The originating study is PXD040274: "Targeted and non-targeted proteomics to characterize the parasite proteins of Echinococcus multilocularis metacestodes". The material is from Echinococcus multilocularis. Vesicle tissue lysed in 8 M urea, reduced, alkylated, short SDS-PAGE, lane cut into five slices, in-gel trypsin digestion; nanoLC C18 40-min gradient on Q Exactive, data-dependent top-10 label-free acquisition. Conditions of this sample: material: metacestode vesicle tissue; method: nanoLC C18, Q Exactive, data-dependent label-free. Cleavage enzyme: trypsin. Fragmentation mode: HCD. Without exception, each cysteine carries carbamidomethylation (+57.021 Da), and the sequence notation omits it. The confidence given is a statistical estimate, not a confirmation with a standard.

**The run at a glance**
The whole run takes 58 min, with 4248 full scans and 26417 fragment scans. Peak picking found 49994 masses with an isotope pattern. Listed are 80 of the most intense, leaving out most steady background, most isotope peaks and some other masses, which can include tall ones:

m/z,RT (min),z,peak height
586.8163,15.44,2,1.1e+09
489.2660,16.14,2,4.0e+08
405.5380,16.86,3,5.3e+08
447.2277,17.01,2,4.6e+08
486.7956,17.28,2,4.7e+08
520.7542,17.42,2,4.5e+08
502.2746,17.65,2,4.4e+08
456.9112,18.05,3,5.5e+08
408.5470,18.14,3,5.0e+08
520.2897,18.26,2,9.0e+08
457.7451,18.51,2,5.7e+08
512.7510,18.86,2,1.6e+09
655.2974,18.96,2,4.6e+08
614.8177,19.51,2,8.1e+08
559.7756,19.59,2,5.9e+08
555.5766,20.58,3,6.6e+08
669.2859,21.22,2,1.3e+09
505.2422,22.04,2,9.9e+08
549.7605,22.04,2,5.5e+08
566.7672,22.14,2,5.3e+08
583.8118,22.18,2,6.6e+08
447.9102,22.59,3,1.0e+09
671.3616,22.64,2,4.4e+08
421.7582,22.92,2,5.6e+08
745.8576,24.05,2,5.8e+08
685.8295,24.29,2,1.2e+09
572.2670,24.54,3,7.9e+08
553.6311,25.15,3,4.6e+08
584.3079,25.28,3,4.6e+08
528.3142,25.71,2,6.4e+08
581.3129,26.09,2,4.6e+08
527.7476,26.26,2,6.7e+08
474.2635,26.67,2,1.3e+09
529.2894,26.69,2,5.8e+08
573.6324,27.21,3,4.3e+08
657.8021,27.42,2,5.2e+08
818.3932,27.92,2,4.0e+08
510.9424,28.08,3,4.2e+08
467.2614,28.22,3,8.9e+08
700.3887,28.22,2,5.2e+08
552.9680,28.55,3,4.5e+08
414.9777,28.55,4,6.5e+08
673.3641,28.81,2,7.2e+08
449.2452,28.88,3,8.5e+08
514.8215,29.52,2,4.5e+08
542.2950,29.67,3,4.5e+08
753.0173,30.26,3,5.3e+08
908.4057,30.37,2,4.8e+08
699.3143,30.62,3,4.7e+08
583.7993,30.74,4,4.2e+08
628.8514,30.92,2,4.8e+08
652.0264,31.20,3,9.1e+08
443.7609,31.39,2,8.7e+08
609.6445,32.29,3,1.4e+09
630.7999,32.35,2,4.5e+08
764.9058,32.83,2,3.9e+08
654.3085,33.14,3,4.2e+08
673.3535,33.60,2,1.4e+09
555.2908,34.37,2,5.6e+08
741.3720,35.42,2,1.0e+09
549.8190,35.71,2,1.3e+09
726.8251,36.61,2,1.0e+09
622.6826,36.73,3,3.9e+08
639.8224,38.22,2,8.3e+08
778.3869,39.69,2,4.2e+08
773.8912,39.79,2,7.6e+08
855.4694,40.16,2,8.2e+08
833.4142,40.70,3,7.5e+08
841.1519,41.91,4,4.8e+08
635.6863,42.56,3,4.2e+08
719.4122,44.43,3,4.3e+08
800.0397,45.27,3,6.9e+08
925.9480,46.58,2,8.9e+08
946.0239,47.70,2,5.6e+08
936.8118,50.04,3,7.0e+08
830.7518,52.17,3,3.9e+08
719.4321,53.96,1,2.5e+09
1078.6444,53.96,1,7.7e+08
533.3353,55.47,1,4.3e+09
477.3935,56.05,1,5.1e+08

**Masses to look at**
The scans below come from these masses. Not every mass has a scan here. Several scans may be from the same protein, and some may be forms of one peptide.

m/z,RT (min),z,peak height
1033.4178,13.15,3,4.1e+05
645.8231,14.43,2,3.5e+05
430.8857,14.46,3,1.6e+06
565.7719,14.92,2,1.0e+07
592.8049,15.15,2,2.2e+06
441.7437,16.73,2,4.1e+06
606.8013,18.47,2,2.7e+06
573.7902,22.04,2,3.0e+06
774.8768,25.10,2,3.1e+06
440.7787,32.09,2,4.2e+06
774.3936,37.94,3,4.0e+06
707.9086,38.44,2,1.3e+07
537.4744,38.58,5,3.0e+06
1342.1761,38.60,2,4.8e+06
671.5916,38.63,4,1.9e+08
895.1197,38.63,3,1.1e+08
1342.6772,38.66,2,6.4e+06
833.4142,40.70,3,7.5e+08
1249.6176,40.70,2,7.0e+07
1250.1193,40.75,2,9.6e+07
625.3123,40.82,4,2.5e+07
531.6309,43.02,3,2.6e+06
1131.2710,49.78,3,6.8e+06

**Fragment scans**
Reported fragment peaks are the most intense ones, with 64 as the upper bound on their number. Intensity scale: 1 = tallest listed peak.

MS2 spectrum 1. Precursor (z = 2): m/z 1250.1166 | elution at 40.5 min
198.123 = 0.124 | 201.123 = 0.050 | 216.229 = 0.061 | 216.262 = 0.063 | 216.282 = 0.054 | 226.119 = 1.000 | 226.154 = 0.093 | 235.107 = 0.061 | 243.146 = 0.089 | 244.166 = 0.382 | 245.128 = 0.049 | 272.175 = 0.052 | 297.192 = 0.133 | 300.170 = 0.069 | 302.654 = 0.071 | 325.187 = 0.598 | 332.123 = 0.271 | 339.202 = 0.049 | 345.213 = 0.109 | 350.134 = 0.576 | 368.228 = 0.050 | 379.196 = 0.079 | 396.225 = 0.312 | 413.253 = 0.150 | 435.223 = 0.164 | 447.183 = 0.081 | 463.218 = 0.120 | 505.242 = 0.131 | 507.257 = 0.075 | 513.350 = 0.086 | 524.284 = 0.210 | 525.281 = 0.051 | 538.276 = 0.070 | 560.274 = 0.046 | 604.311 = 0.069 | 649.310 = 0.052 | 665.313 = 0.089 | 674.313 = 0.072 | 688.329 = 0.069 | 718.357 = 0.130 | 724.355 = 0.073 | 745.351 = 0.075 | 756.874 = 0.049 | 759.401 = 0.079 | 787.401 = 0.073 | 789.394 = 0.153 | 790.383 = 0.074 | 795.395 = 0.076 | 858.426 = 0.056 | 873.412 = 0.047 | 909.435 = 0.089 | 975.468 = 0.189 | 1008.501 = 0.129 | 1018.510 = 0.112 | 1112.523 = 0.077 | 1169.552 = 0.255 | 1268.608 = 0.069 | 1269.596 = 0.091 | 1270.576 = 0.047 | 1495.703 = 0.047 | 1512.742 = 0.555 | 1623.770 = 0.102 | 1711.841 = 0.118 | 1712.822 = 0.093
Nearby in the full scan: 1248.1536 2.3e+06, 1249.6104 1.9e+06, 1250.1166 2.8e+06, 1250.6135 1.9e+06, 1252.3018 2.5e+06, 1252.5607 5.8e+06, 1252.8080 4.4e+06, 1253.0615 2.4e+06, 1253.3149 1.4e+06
Matched peaks: 244.166 = y2, 345.213 = y3, 505.242 = y4, 604.311 = y5, 718.357 = y6, 789.394 = y7, 975.468 = y8, 1112.523 = y9, 1169.552 = y10, 1268.608 = y11, 1512.742 = y13, 756.874 = y13²⁺, 1711.841 = y15, 1018.510 = y18²⁺, 235.107 = b2, 350.134 = b3, 463.218 = b4, 560.274 = b5, 688.329 = b6, 787.401 = b7, 858.426 = b8, 226.154 = y2-H2O, 1495.703 = y13-NH3, 1623.770 = y14-NH3, 332.123 = b3-H2O, 435.223 = a4, 759.401 = a7, 198.123 = internal PQ-CO, 226.119 = internal PQ, 245.128 = internal PF, 325.187 = internal PQV, 339.202 = internal LPQ, 396.225 = internal PQVA, 524.284 = internal PQVAQ, 538.276 = internal PFVGH, 724.355 = internal PFVGHW
First choice: FSDLPQVAQPFVGHWANVCTPK isolated at M+1
Certainty: near certain, 99%

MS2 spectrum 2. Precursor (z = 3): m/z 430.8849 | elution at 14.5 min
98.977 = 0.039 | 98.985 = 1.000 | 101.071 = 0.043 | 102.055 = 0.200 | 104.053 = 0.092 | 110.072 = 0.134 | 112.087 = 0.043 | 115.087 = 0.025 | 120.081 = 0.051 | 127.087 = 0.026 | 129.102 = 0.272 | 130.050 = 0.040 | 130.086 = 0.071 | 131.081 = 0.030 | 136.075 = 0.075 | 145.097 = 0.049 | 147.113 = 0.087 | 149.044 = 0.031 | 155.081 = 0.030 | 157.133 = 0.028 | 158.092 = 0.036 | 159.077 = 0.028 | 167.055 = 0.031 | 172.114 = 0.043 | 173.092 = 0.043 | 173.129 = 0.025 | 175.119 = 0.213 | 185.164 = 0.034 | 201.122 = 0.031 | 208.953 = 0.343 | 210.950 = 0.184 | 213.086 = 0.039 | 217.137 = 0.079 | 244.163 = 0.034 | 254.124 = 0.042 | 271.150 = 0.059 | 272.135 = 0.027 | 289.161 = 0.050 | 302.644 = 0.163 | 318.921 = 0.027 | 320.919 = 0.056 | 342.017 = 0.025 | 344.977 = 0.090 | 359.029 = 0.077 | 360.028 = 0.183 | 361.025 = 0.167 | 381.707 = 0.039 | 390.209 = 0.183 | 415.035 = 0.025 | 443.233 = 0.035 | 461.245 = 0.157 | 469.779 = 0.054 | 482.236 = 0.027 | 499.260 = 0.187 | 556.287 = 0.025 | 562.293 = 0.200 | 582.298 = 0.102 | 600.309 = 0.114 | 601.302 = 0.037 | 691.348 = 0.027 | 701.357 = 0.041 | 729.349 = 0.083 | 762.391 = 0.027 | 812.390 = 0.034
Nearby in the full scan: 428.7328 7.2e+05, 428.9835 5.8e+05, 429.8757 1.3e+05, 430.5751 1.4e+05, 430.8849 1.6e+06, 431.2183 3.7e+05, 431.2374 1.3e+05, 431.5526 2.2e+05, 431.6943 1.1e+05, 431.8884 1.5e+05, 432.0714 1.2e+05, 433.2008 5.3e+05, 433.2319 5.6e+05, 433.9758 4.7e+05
Matched peaks: 175.119 = y1, 289.161 = y2, 390.209 = y3, 461.245 = y4, 562.293 = y5, 271.150 = b2, 499.260 = b4, 600.309 = b5, 729.349 = b6, 158.092 = y1-NH3, 272.135 = y2-NH3, 443.233 = y4-H2O, 254.124 = b2-NH3, 482.236 = b4-NH3, 582.298 = b5-H2O, 812.390 = b7-H2O, 701.357 = a6, 102.055 = Imm-E, 112.087 = Imm-R-NH3
First choice: NRLDTETATNR
Certainty: near certain, 99%

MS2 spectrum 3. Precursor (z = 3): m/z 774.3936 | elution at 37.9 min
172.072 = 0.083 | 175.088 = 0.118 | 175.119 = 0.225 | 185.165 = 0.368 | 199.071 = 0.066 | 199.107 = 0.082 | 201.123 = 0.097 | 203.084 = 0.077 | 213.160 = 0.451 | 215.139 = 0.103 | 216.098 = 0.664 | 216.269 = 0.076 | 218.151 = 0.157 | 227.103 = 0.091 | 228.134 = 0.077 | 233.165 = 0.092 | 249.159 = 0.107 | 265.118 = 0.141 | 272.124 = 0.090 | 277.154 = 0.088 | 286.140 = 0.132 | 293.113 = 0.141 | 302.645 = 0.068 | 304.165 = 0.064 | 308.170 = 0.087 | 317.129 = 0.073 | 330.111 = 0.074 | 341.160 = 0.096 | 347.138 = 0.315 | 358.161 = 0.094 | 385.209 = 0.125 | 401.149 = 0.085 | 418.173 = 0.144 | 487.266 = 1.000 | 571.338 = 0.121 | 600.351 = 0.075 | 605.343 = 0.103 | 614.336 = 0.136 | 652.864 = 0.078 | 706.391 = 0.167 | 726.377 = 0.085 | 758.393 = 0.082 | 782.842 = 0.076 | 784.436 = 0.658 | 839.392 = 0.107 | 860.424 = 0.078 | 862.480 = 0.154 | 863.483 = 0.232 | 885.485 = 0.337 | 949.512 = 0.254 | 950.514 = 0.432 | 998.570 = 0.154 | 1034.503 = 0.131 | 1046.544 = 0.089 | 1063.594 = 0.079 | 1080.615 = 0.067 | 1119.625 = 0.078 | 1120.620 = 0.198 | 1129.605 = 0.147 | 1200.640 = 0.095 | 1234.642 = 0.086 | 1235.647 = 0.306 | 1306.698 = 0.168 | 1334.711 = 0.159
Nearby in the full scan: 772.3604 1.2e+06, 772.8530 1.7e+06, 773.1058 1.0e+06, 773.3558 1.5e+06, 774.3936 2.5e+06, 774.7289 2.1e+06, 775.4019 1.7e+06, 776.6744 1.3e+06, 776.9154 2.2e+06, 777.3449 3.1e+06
Matched peaks: 218.151 = y2, 782.842 = b13²⁺, 839.392 = b14²⁺, 201.123 = y2-NH3
First choice: KIDEIYSENYGHDLIEAIAK
Certainty: toss-up, 60%
Probably co-isolated: VLVDGLSGVTGPYIR, charge 2, m/z 773.43; its peaks: 175.119 = y1, 213.160 = b2, 605.343 = y5, 706.391 = y6, 862.480 = y8, 949.512 = y9, 1234.642 = y12

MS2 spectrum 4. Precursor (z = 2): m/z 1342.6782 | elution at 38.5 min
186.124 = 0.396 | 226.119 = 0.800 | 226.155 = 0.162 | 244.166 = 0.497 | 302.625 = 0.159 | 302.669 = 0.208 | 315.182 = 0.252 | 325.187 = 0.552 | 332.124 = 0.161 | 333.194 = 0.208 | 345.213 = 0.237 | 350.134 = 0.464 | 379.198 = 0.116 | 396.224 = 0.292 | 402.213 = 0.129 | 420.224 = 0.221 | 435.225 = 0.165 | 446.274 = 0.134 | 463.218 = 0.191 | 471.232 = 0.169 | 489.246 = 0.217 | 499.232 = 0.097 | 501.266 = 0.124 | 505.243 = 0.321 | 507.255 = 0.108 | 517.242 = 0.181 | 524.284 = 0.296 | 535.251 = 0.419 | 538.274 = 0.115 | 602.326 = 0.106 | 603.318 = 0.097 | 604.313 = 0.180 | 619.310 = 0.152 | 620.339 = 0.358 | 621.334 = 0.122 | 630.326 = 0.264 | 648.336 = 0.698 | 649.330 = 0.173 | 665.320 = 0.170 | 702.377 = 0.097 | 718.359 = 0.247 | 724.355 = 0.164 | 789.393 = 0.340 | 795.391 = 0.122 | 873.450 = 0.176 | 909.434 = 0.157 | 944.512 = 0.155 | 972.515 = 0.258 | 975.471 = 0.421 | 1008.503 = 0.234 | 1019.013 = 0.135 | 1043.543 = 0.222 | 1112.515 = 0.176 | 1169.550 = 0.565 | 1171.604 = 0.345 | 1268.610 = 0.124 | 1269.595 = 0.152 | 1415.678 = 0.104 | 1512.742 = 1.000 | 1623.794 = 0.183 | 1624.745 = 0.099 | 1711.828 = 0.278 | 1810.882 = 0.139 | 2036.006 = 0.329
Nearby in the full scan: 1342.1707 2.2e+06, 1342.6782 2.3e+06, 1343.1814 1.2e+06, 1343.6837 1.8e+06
Matched peaks: 244.166 = y2, 345.213 = y3, 505.243 = y4, 604.313 = y5, 718.359 = y6, 789.393 = y7, 975.471 = y8, 1112.515 = y9, 1169.550 = y10, 1268.610 = y11, 1415.678 = y12, 1512.742 = y13, 1711.828 = y15, 1810.882 = y16, 2036.006 = y18, 186.124 = b2, 333.194 = b3, 420.224 = b4, 535.251 = b5, 648.336 = b6, 873.450 = b8, 972.515 = b9, 1043.543 = b10, 1171.604 = b11, 226.155 = y2-H2O, 1623.794 = y14-NH3, 315.182 = b3-H2O, 402.213 = b4-H2O, 517.242 = b5-H2O, 630.326 = b6-H2O, 507.255 = a5, 620.339 = a6, 226.119 = internal PQ, 325.187 = internal PQV, 332.124 = internal FSD-H2O, 350.134 = internal FSD, 396.224 = internal PQVA, 463.218 = internal FSDL, 471.232 = internal WANV, 524.284 = internal PQVAQ, 538.274 = internal PFVGH, 621.334 = internal PQVAQP, 724.355 = internal PFVGHW
First choice: GKFSDLPQVAQPFVGHWANVCTPK isolated at M+1
Certainty: near certain, 99%

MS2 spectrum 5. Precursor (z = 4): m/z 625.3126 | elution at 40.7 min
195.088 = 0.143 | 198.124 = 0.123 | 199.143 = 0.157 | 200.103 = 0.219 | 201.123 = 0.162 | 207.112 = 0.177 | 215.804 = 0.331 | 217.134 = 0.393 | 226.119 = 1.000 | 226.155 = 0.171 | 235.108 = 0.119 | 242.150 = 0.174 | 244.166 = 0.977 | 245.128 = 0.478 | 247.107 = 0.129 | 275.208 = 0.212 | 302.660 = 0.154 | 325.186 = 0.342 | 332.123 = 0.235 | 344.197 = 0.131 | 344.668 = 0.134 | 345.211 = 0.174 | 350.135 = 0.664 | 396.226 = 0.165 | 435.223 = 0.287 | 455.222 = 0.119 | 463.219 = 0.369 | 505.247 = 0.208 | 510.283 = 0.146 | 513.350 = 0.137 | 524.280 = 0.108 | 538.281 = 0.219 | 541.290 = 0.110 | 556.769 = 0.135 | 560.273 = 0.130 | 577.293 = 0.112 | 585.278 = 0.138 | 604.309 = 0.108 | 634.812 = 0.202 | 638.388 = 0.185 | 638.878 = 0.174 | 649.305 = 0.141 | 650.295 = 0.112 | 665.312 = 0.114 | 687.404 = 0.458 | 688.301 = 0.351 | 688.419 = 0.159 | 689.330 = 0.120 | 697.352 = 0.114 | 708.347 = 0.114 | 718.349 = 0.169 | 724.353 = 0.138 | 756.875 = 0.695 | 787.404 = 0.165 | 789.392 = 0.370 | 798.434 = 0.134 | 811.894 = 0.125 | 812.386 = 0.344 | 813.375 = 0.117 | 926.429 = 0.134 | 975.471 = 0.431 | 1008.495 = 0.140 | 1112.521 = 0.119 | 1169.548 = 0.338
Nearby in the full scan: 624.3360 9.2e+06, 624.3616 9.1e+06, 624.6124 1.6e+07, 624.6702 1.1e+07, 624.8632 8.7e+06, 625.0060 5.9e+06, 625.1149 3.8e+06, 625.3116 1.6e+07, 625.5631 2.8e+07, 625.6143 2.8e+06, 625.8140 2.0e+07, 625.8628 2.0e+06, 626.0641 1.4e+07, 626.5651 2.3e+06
Matched peaks: 244.166 = y2, 345.211 = y3, 505.247 = y4, 604.309 = y5, 302.660 = y5²⁺, 718.349 = y6, 789.392 = y7, 975.471 = y8, 1112.521 = y9, 556.769 = y9²⁺, 1169.548 = y10, 585.278 = y10²⁺, 634.812 = y11²⁺, 708.347 = y12²⁺, 756.875 = y13²⁺, 235.108 = b2, 350.135 = b3, 463.219 = b4, 560.273 = b5, 787.404 = b7, 226.155 = y2-H2O, 811.894 = y14-H2O²⁺, 812.386 = y14-NH3²⁺, 332.123 = b3-H2O, 207.112 = a2, 435.223 = a4, 195.088 = internal GH, 198.124 = internal PQ-CO, 200.103 = internal AQ, 217.134 = internal PF-CO, 226.119 = internal PQ, 245.128 = internal PF, 325.186 = internal PQV, 344.197 = internal PFV, 396.226 = internal PQVA, 524.280 = internal PQVAQ, 538.281 = internal PFVGH, 724.353 = internal PFVGHW
First choice: FSDLPQVAQPFVGHWANVCTPK
Certainty: near certain, 99%

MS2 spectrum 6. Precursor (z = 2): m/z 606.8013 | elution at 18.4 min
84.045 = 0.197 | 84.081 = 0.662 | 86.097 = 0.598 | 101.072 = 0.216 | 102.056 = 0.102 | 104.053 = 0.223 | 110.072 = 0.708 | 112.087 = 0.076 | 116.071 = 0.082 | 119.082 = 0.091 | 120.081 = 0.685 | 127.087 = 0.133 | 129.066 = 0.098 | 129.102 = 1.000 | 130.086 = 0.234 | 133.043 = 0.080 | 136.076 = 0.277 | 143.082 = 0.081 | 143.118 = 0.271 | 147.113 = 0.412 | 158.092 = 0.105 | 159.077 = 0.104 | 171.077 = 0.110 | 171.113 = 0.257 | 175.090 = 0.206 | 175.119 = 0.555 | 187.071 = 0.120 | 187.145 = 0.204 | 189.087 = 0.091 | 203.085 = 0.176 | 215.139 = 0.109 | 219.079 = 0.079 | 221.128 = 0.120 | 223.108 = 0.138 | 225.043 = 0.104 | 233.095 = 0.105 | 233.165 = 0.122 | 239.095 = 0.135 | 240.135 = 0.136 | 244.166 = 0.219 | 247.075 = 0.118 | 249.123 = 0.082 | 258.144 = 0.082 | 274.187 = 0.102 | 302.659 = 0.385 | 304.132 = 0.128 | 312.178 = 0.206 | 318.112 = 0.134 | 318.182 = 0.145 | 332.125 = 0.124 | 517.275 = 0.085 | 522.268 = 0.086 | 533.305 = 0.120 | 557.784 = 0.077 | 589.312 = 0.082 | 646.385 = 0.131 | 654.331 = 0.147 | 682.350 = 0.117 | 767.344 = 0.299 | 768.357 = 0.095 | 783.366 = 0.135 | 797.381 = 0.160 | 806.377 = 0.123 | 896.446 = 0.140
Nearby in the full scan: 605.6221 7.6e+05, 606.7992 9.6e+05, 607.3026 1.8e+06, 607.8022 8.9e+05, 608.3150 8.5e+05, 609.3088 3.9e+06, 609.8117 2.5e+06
Matched peaks: 175.119 = y1, 533.305 = y5, 646.385 = y6, 187.071 = b2, 158.092 = y1-NH3, 159.077 = a2, 240.135 = internal ISG-H2O, 258.144 = internal ISG, 84.045 = Imm-E-H2O, 86.097 = Imm-L/I, 102.056 = Imm-E, 110.072 = Imm-H, 112.087 = Imm-R-NH3
First choice: DANEHISGLTR
Certainty: likely, 70%

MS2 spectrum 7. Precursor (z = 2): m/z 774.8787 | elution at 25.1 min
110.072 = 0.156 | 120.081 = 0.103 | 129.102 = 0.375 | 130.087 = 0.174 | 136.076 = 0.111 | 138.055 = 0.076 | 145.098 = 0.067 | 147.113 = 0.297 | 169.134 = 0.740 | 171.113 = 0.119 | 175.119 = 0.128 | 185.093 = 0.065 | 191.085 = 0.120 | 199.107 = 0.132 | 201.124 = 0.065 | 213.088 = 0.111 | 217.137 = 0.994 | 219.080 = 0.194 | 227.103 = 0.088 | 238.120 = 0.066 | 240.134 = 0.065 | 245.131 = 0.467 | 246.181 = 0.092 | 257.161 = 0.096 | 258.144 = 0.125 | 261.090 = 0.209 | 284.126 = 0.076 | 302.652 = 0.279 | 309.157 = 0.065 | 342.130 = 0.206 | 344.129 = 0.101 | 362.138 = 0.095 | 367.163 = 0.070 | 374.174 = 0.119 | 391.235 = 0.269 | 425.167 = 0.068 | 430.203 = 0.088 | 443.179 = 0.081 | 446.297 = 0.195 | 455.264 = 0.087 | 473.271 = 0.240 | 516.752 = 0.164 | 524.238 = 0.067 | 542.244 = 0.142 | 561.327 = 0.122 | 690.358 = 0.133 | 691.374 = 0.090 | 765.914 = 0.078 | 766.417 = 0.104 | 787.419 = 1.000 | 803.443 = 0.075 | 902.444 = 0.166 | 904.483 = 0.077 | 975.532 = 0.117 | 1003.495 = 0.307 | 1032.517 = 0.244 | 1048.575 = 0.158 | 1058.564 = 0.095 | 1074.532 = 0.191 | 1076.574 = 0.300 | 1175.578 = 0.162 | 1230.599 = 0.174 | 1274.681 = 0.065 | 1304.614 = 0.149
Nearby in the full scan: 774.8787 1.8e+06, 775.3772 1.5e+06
Matched peaks: 147.113 = y1, 246.181 = y2, 446.297 = y4, 561.327 = y5, 787.419 = y7, 902.444 = y8, 1003.495 = y9, 1074.532 = y10, 1175.578 = y11, 1304.614 = y12, 245.131 = b2, 374.174 = b3, 129.102 = y1-H2O, 130.087 = y1-NH3, 217.137 = a2, 342.130 = internal DPE, 344.129 = internal MET-H2O, 362.138 = internal MET, 443.179 = internal TDPE, 542.244 = internal PEDTV
First choice: IMETATDPEDTVVK
Certainty: near certain, 99%

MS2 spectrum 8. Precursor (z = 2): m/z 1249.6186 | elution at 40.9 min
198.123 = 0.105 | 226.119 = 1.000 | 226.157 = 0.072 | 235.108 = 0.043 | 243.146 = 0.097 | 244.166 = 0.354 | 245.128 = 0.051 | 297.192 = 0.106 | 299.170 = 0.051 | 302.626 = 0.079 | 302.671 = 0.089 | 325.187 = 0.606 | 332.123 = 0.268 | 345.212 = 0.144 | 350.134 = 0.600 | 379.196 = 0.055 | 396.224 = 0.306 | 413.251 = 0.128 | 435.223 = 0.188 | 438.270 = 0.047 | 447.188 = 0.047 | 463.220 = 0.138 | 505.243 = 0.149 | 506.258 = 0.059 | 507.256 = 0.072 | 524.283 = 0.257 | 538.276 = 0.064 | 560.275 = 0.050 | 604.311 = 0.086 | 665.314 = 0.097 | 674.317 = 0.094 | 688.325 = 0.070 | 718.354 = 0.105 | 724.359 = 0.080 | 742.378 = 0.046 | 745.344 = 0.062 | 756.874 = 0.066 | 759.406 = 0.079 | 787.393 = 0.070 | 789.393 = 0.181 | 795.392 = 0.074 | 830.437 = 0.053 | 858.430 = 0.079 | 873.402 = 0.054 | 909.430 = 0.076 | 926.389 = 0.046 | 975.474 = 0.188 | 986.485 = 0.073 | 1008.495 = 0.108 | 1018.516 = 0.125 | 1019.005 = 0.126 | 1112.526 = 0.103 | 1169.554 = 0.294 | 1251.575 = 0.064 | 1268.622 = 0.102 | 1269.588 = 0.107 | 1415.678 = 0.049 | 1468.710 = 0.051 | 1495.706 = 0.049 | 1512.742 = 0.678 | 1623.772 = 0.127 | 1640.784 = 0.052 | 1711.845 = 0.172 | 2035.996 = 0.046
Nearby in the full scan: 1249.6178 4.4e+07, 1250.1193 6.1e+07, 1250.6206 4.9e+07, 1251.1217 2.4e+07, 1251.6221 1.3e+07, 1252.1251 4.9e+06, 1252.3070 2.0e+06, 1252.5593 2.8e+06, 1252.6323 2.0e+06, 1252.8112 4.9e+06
Same neutral mass as scan 5, at another charge and at about the same time. Shared peaks include scan 5's y4, y5, y6, y7, y8, y9, y10 and y13²⁺.
Matched peaks: 244.166 = y2, 345.212 = y3, 505.243 = y4, 604.311 = y5, 718.354 = y6, 789.393 = y7, 975.474 = y8, 1112.526 = y9, 1169.554 = y10, 1268.622 = y11, 1415.678 = y12, 1512.742 = y13, 756.874 = y13²⁺, 1640.784 = y14, 1711.845 = y15, 2035.996 = y18, 1018.516 = y18²⁺, 235.108 = b2, 350.134 = b3, 463.220 = b4, 560.275 = b5, 688.325 = b6, 787.393 = b7, 858.430 = b8, 986.485 = b9, 226.157 = y2-H2O, 1251.575 = y11-NH3, 1495.706 = y13-NH3, 1623.772 = y14-NH3, 332.123 = b3-H2O, 435.223 = a4, 759.406 = a7, 830.437 = a8, 198.123 = internal PQ-CO, 226.119 = internal PQ, 245.128 = internal PF, 299.170 = internal QVA, 325.187 = internal PQV, 396.224 = internal PQVA, 438.270 = internal LPQV, 524.283 = internal PQVAQ, 538.276 = internal PFVGH, 724.359 = internal PFVGHW
First choice: FSDLPQVAQPFVGHWANVCTPK
Certainty: near certain, 99%

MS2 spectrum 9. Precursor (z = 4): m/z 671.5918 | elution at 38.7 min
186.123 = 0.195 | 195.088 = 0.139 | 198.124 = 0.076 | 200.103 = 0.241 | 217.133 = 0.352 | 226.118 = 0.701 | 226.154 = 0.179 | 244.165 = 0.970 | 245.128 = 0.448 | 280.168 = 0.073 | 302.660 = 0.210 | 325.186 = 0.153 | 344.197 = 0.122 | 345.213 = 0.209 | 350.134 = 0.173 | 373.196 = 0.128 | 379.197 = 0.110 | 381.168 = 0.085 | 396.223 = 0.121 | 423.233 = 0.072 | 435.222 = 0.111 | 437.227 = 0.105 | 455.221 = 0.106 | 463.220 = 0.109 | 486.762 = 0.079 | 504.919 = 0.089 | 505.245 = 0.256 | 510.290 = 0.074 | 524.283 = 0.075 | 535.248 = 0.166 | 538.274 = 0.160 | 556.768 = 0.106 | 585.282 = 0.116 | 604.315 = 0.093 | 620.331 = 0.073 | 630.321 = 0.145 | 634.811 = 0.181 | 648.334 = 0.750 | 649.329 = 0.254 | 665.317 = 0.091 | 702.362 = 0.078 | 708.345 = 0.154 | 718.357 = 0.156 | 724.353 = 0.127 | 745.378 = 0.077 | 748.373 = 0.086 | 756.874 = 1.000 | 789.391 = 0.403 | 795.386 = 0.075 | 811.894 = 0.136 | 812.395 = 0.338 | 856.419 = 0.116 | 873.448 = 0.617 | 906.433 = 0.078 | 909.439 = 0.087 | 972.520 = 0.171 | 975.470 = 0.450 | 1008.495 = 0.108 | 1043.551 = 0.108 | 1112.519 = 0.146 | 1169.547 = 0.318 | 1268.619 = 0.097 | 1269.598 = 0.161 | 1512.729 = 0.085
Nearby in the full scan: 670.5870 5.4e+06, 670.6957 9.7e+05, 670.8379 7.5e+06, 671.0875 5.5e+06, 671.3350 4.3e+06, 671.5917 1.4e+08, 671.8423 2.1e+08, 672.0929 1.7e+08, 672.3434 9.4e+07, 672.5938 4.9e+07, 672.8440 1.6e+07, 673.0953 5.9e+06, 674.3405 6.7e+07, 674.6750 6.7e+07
Compared with scan 8, the neutral mass is about 185.12 Da heavier. Shared peaks include that scan's y6, y7, y8, y9, y10, y11, y13 and y13²⁺. Shifted by that mass: that scan's b3 to 535.248 (b5 here), b4 to 648.334 (b6 here), b5 to 745.378 (b7 here), b6 to 873.448 (b8 here), b7 to 972.520 (b9 here).
Matched peaks: 244.165 = y2, 345.213 = y3, 505.245 = y4, 604.315 = y5, 302.660 = y5²⁺, 718.357 = y6, 789.391 = y7, 975.470 = y8, 1112.519 = y9, 556.768 = y9²⁺, 1169.547 = y10, 585.282 = y10²⁺, 1268.619 = y11, 634.811 = y11²⁺, 708.345 = y12²⁺, 1512.729 = y13, 756.874 = y13²⁺, 504.919 = y13³⁺, 856.419 = y15²⁺, 186.123 = b2, 535.248 = b5, 648.334 = b6, 745.378 = b7, 373.196 = b7²⁺, 873.448 = b8, 437.227 = b8²⁺, 972.520 = b9, 486.762 = b9²⁺, 1043.551 = b10, 226.154 = y2-H2O, 748.373 = y13-NH3²⁺, 811.894 = y14-H2O²⁺, 812.395 = y14-NH3²⁺, 630.321 = b6-H2O, 195.088 = internal GH, 198.124 = internal PQ-CO, 200.103 = internal AQ, 217.133 = internal PF-CO, 226.118 = internal PQ, 245.128 = internal PF, 325.186 = internal PQV, 344.197 = internal PFV, 350.134 = internal FSD, 381.168 = internal GHW, 396.223 = internal PQVA, 463.220 = internal FSDL, 524.283 = internal PQVAQ, 538.274 = internal PFVGH, 724.353 = internal PFVGHW
First choice: GKFSDLPQVAQPFVGHWANVCTPK
Certainty: near certain, 99%

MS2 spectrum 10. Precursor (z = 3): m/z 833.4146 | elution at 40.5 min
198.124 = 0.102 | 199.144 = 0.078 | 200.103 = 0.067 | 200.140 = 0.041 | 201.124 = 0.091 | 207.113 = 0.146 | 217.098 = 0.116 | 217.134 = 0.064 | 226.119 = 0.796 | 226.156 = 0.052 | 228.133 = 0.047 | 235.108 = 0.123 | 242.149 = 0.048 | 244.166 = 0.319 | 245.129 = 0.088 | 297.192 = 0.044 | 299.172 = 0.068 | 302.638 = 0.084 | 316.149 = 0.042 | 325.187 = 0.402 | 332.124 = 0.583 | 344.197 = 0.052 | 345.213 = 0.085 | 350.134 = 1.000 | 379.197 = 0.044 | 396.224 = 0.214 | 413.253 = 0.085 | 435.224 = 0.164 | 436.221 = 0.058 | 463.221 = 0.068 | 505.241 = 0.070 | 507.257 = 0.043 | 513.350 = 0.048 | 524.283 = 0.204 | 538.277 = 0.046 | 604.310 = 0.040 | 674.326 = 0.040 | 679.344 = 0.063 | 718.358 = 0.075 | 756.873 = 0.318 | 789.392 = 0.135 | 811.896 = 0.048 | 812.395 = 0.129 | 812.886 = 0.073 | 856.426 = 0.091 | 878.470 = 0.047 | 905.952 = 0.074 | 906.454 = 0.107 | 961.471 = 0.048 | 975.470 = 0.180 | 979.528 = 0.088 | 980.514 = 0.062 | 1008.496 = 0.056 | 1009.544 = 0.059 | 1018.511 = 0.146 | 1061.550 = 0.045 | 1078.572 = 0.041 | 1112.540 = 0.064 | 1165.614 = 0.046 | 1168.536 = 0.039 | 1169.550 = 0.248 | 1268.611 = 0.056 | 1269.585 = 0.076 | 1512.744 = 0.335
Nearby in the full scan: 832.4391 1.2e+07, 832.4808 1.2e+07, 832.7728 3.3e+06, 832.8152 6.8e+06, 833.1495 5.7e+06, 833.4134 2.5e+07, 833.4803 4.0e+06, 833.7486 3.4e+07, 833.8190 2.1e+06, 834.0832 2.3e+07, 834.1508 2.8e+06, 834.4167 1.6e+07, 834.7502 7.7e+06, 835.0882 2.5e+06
The same neutral mass as scan 8, in a different charge state and at about the same time. The peaks in common include scan 8's y7, y8, y9, y10, y11, y13, y13²⁺ and y18²⁺.
Matched peaks: 244.166 = y2, 345.213 = y3, 505.241 = y4, 604.310 = y5, 718.358 = y6, 789.392 = y7, 975.470 = y8, 1112.540 = y9, 1169.550 = y10, 1268.611 = y11, 1512.744 = y13, 756.873 = y13²⁺, 856.426 = y15²⁺, 905.952 = y16²⁺, 1018.511 = y18²⁺, 235.108 = b2, 350.134 = b3, 463.221 = b4, 226.156 = y2-H2O, 811.896 = y14-H2O²⁺, 812.395 = y14-NH3²⁺, 961.471 = y17-NH3²⁺, 217.098 = b2-H2O, 332.124 = b3-H2O, 207.113 = a2, 435.224 = a4, 198.124 = internal PQ-CO, 200.103 = internal AQ, 200.140 = internal QV-CO, 217.134 = internal PF-CO, 226.119 = internal PQ, 228.133 = internal QV, 245.129 = internal PF, 299.172 = internal QVA, 316.149 = internal SDL, 325.187 = internal PQV, 344.197 = internal PFV, 396.224 = internal PQVA, 524.283 = internal PQVAQ, 538.277 = internal PFVGH, 906.454 = y16²⁺ iso1
First choice: FSDLPQVAQPFVGHWANVCTPK
Certainty: near certain, 99%

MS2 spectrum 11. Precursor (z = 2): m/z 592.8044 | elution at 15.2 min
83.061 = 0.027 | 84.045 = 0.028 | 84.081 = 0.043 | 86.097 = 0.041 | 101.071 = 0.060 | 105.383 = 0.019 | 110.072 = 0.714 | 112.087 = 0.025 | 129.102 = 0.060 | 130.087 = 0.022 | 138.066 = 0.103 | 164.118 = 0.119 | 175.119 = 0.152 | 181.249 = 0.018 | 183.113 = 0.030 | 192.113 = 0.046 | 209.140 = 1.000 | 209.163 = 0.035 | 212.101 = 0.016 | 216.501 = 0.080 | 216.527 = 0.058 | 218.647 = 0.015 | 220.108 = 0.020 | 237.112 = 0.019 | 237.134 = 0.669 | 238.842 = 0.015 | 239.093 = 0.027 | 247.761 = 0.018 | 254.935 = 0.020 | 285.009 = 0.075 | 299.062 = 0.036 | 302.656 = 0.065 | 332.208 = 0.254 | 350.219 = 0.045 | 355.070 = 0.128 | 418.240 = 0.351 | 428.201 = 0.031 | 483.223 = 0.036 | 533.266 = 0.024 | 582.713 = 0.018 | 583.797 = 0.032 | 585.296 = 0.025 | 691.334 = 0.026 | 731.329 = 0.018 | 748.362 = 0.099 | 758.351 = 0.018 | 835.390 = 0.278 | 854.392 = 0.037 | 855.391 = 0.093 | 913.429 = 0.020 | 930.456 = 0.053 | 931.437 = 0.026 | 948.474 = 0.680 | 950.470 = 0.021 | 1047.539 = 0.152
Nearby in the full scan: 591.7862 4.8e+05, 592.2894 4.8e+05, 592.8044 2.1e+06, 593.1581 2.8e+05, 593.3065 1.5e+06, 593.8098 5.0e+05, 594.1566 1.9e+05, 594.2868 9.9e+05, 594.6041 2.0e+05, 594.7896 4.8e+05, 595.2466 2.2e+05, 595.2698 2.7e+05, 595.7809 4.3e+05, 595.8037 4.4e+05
Matched peaks: 175.119 = y1, 418.240 = y4, 533.266 = y5, 302.656 = y6²⁺, 691.334 = y7, 748.362 = y8, 835.390 = y9, 948.474 = y10, 1047.539 = y11, 237.134 = b2, 350.219 = b3, 731.329 = y8-NH3, 930.456 = y10-H2O, 332.208 = b3-H2O, 209.140 = a2, 583.797 = precursor-H2O²⁺, 86.097 = Imm-L/I, 110.072 = Imm-H, 112.087 = Imm-R-NH3
First choice: HVLSGSADGSVR
Certainty: near certain, 99%

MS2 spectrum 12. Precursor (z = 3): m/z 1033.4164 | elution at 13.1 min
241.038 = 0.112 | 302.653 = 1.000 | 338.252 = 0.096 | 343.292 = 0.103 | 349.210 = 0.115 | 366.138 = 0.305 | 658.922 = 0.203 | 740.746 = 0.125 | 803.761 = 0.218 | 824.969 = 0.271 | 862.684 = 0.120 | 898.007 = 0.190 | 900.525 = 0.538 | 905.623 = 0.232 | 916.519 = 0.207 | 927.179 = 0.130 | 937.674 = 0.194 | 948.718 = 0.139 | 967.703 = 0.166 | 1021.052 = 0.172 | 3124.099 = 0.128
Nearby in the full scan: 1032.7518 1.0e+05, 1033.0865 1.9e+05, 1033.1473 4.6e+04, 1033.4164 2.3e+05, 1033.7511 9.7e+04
Matched peaks: no ion series assigned
First choice: no reliable match

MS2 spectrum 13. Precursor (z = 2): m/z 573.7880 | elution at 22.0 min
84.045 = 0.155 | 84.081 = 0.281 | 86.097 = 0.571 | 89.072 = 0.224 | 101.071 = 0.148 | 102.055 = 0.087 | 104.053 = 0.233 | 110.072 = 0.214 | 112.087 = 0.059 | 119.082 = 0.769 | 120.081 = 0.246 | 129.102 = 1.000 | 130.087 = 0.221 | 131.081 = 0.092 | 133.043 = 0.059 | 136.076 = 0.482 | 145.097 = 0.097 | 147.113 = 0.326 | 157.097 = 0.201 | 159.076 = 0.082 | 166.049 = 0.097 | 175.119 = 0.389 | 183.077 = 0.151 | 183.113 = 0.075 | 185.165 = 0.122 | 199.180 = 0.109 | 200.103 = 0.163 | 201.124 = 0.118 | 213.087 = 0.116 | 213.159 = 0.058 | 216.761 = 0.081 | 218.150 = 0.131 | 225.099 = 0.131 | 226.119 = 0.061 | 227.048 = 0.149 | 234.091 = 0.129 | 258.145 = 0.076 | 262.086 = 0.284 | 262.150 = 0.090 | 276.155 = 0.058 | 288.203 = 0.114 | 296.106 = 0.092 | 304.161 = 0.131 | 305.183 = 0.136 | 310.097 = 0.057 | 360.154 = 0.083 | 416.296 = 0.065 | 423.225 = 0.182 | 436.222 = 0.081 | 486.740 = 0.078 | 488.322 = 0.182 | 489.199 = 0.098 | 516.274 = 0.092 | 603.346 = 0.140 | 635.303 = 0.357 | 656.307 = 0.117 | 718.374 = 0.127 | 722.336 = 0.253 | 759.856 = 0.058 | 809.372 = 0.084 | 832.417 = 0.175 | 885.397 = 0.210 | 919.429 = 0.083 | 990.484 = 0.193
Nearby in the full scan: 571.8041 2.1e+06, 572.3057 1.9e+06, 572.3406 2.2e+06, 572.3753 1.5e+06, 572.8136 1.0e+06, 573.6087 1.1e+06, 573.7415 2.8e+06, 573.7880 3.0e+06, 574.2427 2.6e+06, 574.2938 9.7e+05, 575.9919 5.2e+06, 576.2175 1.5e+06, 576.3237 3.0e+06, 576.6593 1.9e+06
Matched peaks: 175.119 = y1, 288.203 = y2, 488.322 = y4, 603.346 = y5, 718.374 = y6, 832.417 = y7, 990.484 = y9, 157.097 = b2, 486.740 = y9-H2O²⁺, 129.102 = a2, 258.145 = internal VGT, 86.097 = Imm-L/I, 112.087 = Imm-R-NH3
First choice: GVGTNDDSLIR
Certainty: very likely, 90%
Probably co-isolated: TCYSPDFEK, charge 2, m/z 573.74; its peaks: 147.113 = y1, 262.086 = b2, 276.155 = y2, 423.225 = y3, 635.303 = y5, 722.336 = y6, 885.397 = y7

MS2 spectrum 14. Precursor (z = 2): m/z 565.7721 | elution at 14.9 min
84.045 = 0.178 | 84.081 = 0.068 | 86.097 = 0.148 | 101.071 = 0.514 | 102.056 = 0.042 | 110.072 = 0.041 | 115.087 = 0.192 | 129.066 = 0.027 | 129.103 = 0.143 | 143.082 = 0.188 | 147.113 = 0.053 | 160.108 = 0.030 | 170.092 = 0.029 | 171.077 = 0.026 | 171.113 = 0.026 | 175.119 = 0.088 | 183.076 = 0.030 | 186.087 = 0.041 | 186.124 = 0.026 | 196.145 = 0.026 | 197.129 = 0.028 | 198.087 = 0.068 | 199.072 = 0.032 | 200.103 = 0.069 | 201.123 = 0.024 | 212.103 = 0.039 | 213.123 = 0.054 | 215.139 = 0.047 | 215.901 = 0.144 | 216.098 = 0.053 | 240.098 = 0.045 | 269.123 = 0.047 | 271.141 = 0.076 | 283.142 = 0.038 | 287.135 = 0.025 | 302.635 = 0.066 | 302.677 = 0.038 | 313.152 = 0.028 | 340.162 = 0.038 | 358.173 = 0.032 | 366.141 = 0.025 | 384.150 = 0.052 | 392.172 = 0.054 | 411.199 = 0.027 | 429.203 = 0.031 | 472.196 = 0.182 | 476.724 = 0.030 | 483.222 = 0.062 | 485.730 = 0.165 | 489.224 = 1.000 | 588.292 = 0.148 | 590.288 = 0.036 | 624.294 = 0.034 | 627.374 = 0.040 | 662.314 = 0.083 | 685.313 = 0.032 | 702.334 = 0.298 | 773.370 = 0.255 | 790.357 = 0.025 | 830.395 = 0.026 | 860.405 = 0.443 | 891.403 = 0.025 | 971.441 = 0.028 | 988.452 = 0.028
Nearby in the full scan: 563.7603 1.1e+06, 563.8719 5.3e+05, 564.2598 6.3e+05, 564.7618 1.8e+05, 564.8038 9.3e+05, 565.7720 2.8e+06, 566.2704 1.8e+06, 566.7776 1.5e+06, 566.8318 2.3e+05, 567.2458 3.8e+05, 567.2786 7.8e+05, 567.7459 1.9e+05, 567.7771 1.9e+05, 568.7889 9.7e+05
Matched peaks: 175.119 = y1, 392.172 = y3, 489.224 = y4, 588.292 = y5, 702.334 = y6, 773.370 = y7, 860.405 = y8, 988.452 = y9, 143.082 = b2, 271.141 = b3, 358.173 = b4, 472.196 = y4-NH3, 685.313 = y6-NH3, 971.441 = y9-NH3, 485.730 = y9-H2O²⁺, 340.162 = b4-H2O, 411.199 = b5-H2O, 115.087 = a2, 186.087 = internal AN, 197.129 = internal VP, 198.087 = internal QS-H2O, 200.103 = internal AQ, 216.098 = internal QS, 269.123 = internal AQS-H2O, 287.135 = internal AQS, 84.045 = Imm-Q-NH3, 101.071 = Imm-Q
First choice: AAQSANVPGCR
Certainty: near certain, 99%

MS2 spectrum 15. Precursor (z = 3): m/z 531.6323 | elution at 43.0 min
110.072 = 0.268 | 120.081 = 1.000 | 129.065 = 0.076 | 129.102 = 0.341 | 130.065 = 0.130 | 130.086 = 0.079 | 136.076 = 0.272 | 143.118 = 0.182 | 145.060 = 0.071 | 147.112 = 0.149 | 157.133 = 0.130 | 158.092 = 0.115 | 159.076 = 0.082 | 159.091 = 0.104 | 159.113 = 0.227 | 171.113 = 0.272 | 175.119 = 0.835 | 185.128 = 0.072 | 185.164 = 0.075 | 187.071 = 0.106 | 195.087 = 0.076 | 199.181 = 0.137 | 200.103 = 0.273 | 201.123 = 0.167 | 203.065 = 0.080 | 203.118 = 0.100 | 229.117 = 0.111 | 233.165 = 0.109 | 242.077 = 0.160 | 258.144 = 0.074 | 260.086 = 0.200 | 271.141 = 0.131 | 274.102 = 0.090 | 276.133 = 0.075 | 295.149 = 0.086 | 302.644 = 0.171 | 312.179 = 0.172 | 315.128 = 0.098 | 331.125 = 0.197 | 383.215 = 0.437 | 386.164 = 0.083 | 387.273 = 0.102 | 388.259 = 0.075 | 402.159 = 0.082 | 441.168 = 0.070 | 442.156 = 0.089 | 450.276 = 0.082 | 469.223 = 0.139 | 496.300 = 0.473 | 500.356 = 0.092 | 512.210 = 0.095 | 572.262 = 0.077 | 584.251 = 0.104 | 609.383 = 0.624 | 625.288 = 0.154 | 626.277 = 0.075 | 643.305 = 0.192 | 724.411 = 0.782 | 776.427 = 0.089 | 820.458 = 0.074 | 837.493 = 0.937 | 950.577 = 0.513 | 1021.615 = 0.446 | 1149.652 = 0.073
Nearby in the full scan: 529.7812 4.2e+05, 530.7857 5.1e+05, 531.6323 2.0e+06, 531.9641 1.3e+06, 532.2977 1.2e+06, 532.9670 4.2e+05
Matched peaks: 175.119 = y1, 312.179 = y2, 383.215 = y3, 496.300 = y4, 609.383 = y5, 724.411 = y6, 837.493 = y7, 950.577 = y8, 1021.615 = y9, 171.113 = b2, 258.144 = b3, 572.262 = b6, 643.305 = b7, 158.092 = y1-NH3, 295.149 = y2-NH3, 625.288 = b7-H2O, 626.277 = b7-NH3, 143.118 = a2, 145.060 = internal GS, 157.133 = internal AI-CO, 159.076 = internal DA-CO, 185.128 = internal AI, 187.071 = internal DA, 200.103 = internal AQ, 201.123 = internal ID-CO, 203.065 = internal SD, 229.117 = internal ID, 242.077 = internal GSD-H2O, 260.086 = internal GSD, 271.141 = internal AQA, 274.102 = internal SDA, 315.128 = internal DAQ, 331.125 = internal GSDA, 386.164 = internal DAQA, 402.159 = internal SDAQ, 110.072 = Imm-H
First choice: IGSDAQAIIDILAHR
Certainty: near certain, 99%

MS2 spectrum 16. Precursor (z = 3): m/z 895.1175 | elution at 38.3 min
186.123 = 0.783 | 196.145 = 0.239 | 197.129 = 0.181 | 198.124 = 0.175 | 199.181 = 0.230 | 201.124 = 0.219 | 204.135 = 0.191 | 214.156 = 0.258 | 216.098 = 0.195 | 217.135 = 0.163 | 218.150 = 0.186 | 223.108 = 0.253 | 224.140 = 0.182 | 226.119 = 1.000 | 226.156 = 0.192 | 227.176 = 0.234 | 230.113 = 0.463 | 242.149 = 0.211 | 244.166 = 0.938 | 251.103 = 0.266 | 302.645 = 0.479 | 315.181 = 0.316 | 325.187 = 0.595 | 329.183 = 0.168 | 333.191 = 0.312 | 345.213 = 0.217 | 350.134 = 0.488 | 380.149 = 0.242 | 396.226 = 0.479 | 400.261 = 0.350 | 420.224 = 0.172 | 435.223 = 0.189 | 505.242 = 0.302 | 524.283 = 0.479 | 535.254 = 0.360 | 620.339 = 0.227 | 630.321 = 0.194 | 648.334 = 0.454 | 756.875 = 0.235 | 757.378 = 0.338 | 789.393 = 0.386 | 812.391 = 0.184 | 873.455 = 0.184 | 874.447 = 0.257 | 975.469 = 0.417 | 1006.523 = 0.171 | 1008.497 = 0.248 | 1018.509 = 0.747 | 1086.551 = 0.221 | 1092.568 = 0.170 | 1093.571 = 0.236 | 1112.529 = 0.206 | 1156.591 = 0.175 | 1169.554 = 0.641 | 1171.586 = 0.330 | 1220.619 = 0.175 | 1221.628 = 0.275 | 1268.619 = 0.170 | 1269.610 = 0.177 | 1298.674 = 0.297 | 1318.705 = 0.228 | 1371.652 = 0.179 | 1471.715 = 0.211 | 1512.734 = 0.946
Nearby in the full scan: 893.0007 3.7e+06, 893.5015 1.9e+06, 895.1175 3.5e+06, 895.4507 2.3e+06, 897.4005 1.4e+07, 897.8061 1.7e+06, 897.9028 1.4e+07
The same neutral mass as scan 9, in a different charge state and at about the same time. The peaks in common include scan 9's y4, y7, y8, y9, y10, y11, y13 and y13²⁺.
Matched peaks: 244.166 = y2, 345.213 = y3, 505.242 = y4, 789.393 = y7, 975.469 = y8, 1112.529 = y9, 1169.554 = y10, 1268.619 = y11, 1512.734 = y13, 756.875 = y13²⁺, 1018.509 = y18²⁺, 186.123 = b2, 333.191 = b3, 420.224 = b4, 535.254 = b5, 648.334 = b6, 873.455 = b8, 226.156 = y2-H2O, 812.391 = y14-NH3²⁺, 315.181 = b3-H2O, 630.321 = b6-H2O, 620.339 = a6, 198.124 = internal PQ-CO, 226.119 = internal PQ, 325.187 = internal PQV, 350.134 = internal FSD, 396.226 = internal PQVA, 524.283 = internal PQVAQ, 757.378 = y13²⁺ iso1
First choice: GKFSDLPQVAQPFVGHWANVCTPK
Certainty: near certain, 99%

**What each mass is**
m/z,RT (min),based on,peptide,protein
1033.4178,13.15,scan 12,unassigned,-
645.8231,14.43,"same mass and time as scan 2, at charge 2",NRLDTETATNR,Rab GTPase binding effector protein 1 (A0A068Y257)
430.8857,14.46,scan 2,NRLDTETATNR,Rab GTPase binding effector protein 1 (A0A068Y257)
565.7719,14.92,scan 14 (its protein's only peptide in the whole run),AAQSANVPGCR,Tetraspanin (A0A068XW63) (rests on one peptide)
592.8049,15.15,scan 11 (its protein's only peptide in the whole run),HVLSGSADGSVR,Smu 1 suppressor of mec 8 and unc 52 (A0A068YEW1) (rests on one peptide)
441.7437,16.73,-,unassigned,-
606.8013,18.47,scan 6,DANEHISGLTR (uncertain),"Rab GTPase binding effector protein 1 (A0A068Y257), if the peptide is right"
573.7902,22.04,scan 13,GVGTNDDSLIR,Annexin (A0A087W1L5)
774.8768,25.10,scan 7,IMETATDPEDTVVK,Annexin (A0A087W1L5)
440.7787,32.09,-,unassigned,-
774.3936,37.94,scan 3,KIDEIYSENYGHDLIEAIAK (uncertain),"Annexin (A0A087W1L5), if the peptide is right"
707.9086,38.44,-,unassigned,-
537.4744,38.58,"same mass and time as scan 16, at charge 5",GKFSDLPQVAQPFVGHWANVCTPK,a variant or close relative of phosphoenolpyruvate carboxykinase (GTP) (I3NX80)
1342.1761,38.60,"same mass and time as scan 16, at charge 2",GKFSDLPQVAQPFVGHWANVCTPK,a variant or close relative of phosphoenolpyruvate carboxykinase (GTP) (I3NX80)
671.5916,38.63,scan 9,GKFSDLPQVAQPFVGHWANVCTPK,a variant or close relative of phosphoenolpyruvate carboxykinase (GTP) (I3NX80)
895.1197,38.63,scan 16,GKFSDLPQVAQPFVGHWANVCTPK,a variant or close relative of phosphoenolpyruvate carboxykinase (GTP) (I3NX80)
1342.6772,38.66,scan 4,GKFSDLPQVAQPFVGHWANVCTPK isolated at M+1,a variant or close relative of phosphoenolpyruvate carboxykinase (GTP) (I3NX80)
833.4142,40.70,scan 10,FSDLPQVAQPFVGHWANVCTPK,a variant or close relative of phosphoenolpyruvate carboxykinase (GTP) (I3NX80)
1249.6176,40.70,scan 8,FSDLPQVAQPFVGHWANVCTPK,a variant or close relative of phosphoenolpyruvate carboxykinase (GTP) (I3NX80)
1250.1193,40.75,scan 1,FSDLPQVAQPFVGHWANVCTPK isolated at M+1,a variant or close relative of phosphoenolpyruvate carboxykinase (GTP) (I3NX80)
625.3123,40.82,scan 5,FSDLPQVAQPFVGHWANVCTPK,a variant or close relative of phosphoenolpyruvate carboxykinase (GTP) (I3NX80)
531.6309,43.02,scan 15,IGSDAQAIIDILAHR,Annexin (A0A087W1L5)
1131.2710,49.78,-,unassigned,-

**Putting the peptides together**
- Scans 1, 4, 5, 8, 9, 10 and 16: 2 peptides of phosphoenolpyruvate carboxykinase (GTP) (I3NX80) or of its close relatives.
- Scans 7, 13 and 15: 3 peptides of Annexin (EmuJ_000243700, A0A087W1L5). These scans cover residues 4-18, 219-232 and 240-250 of its 300 residues. Scan 3 may belong here too.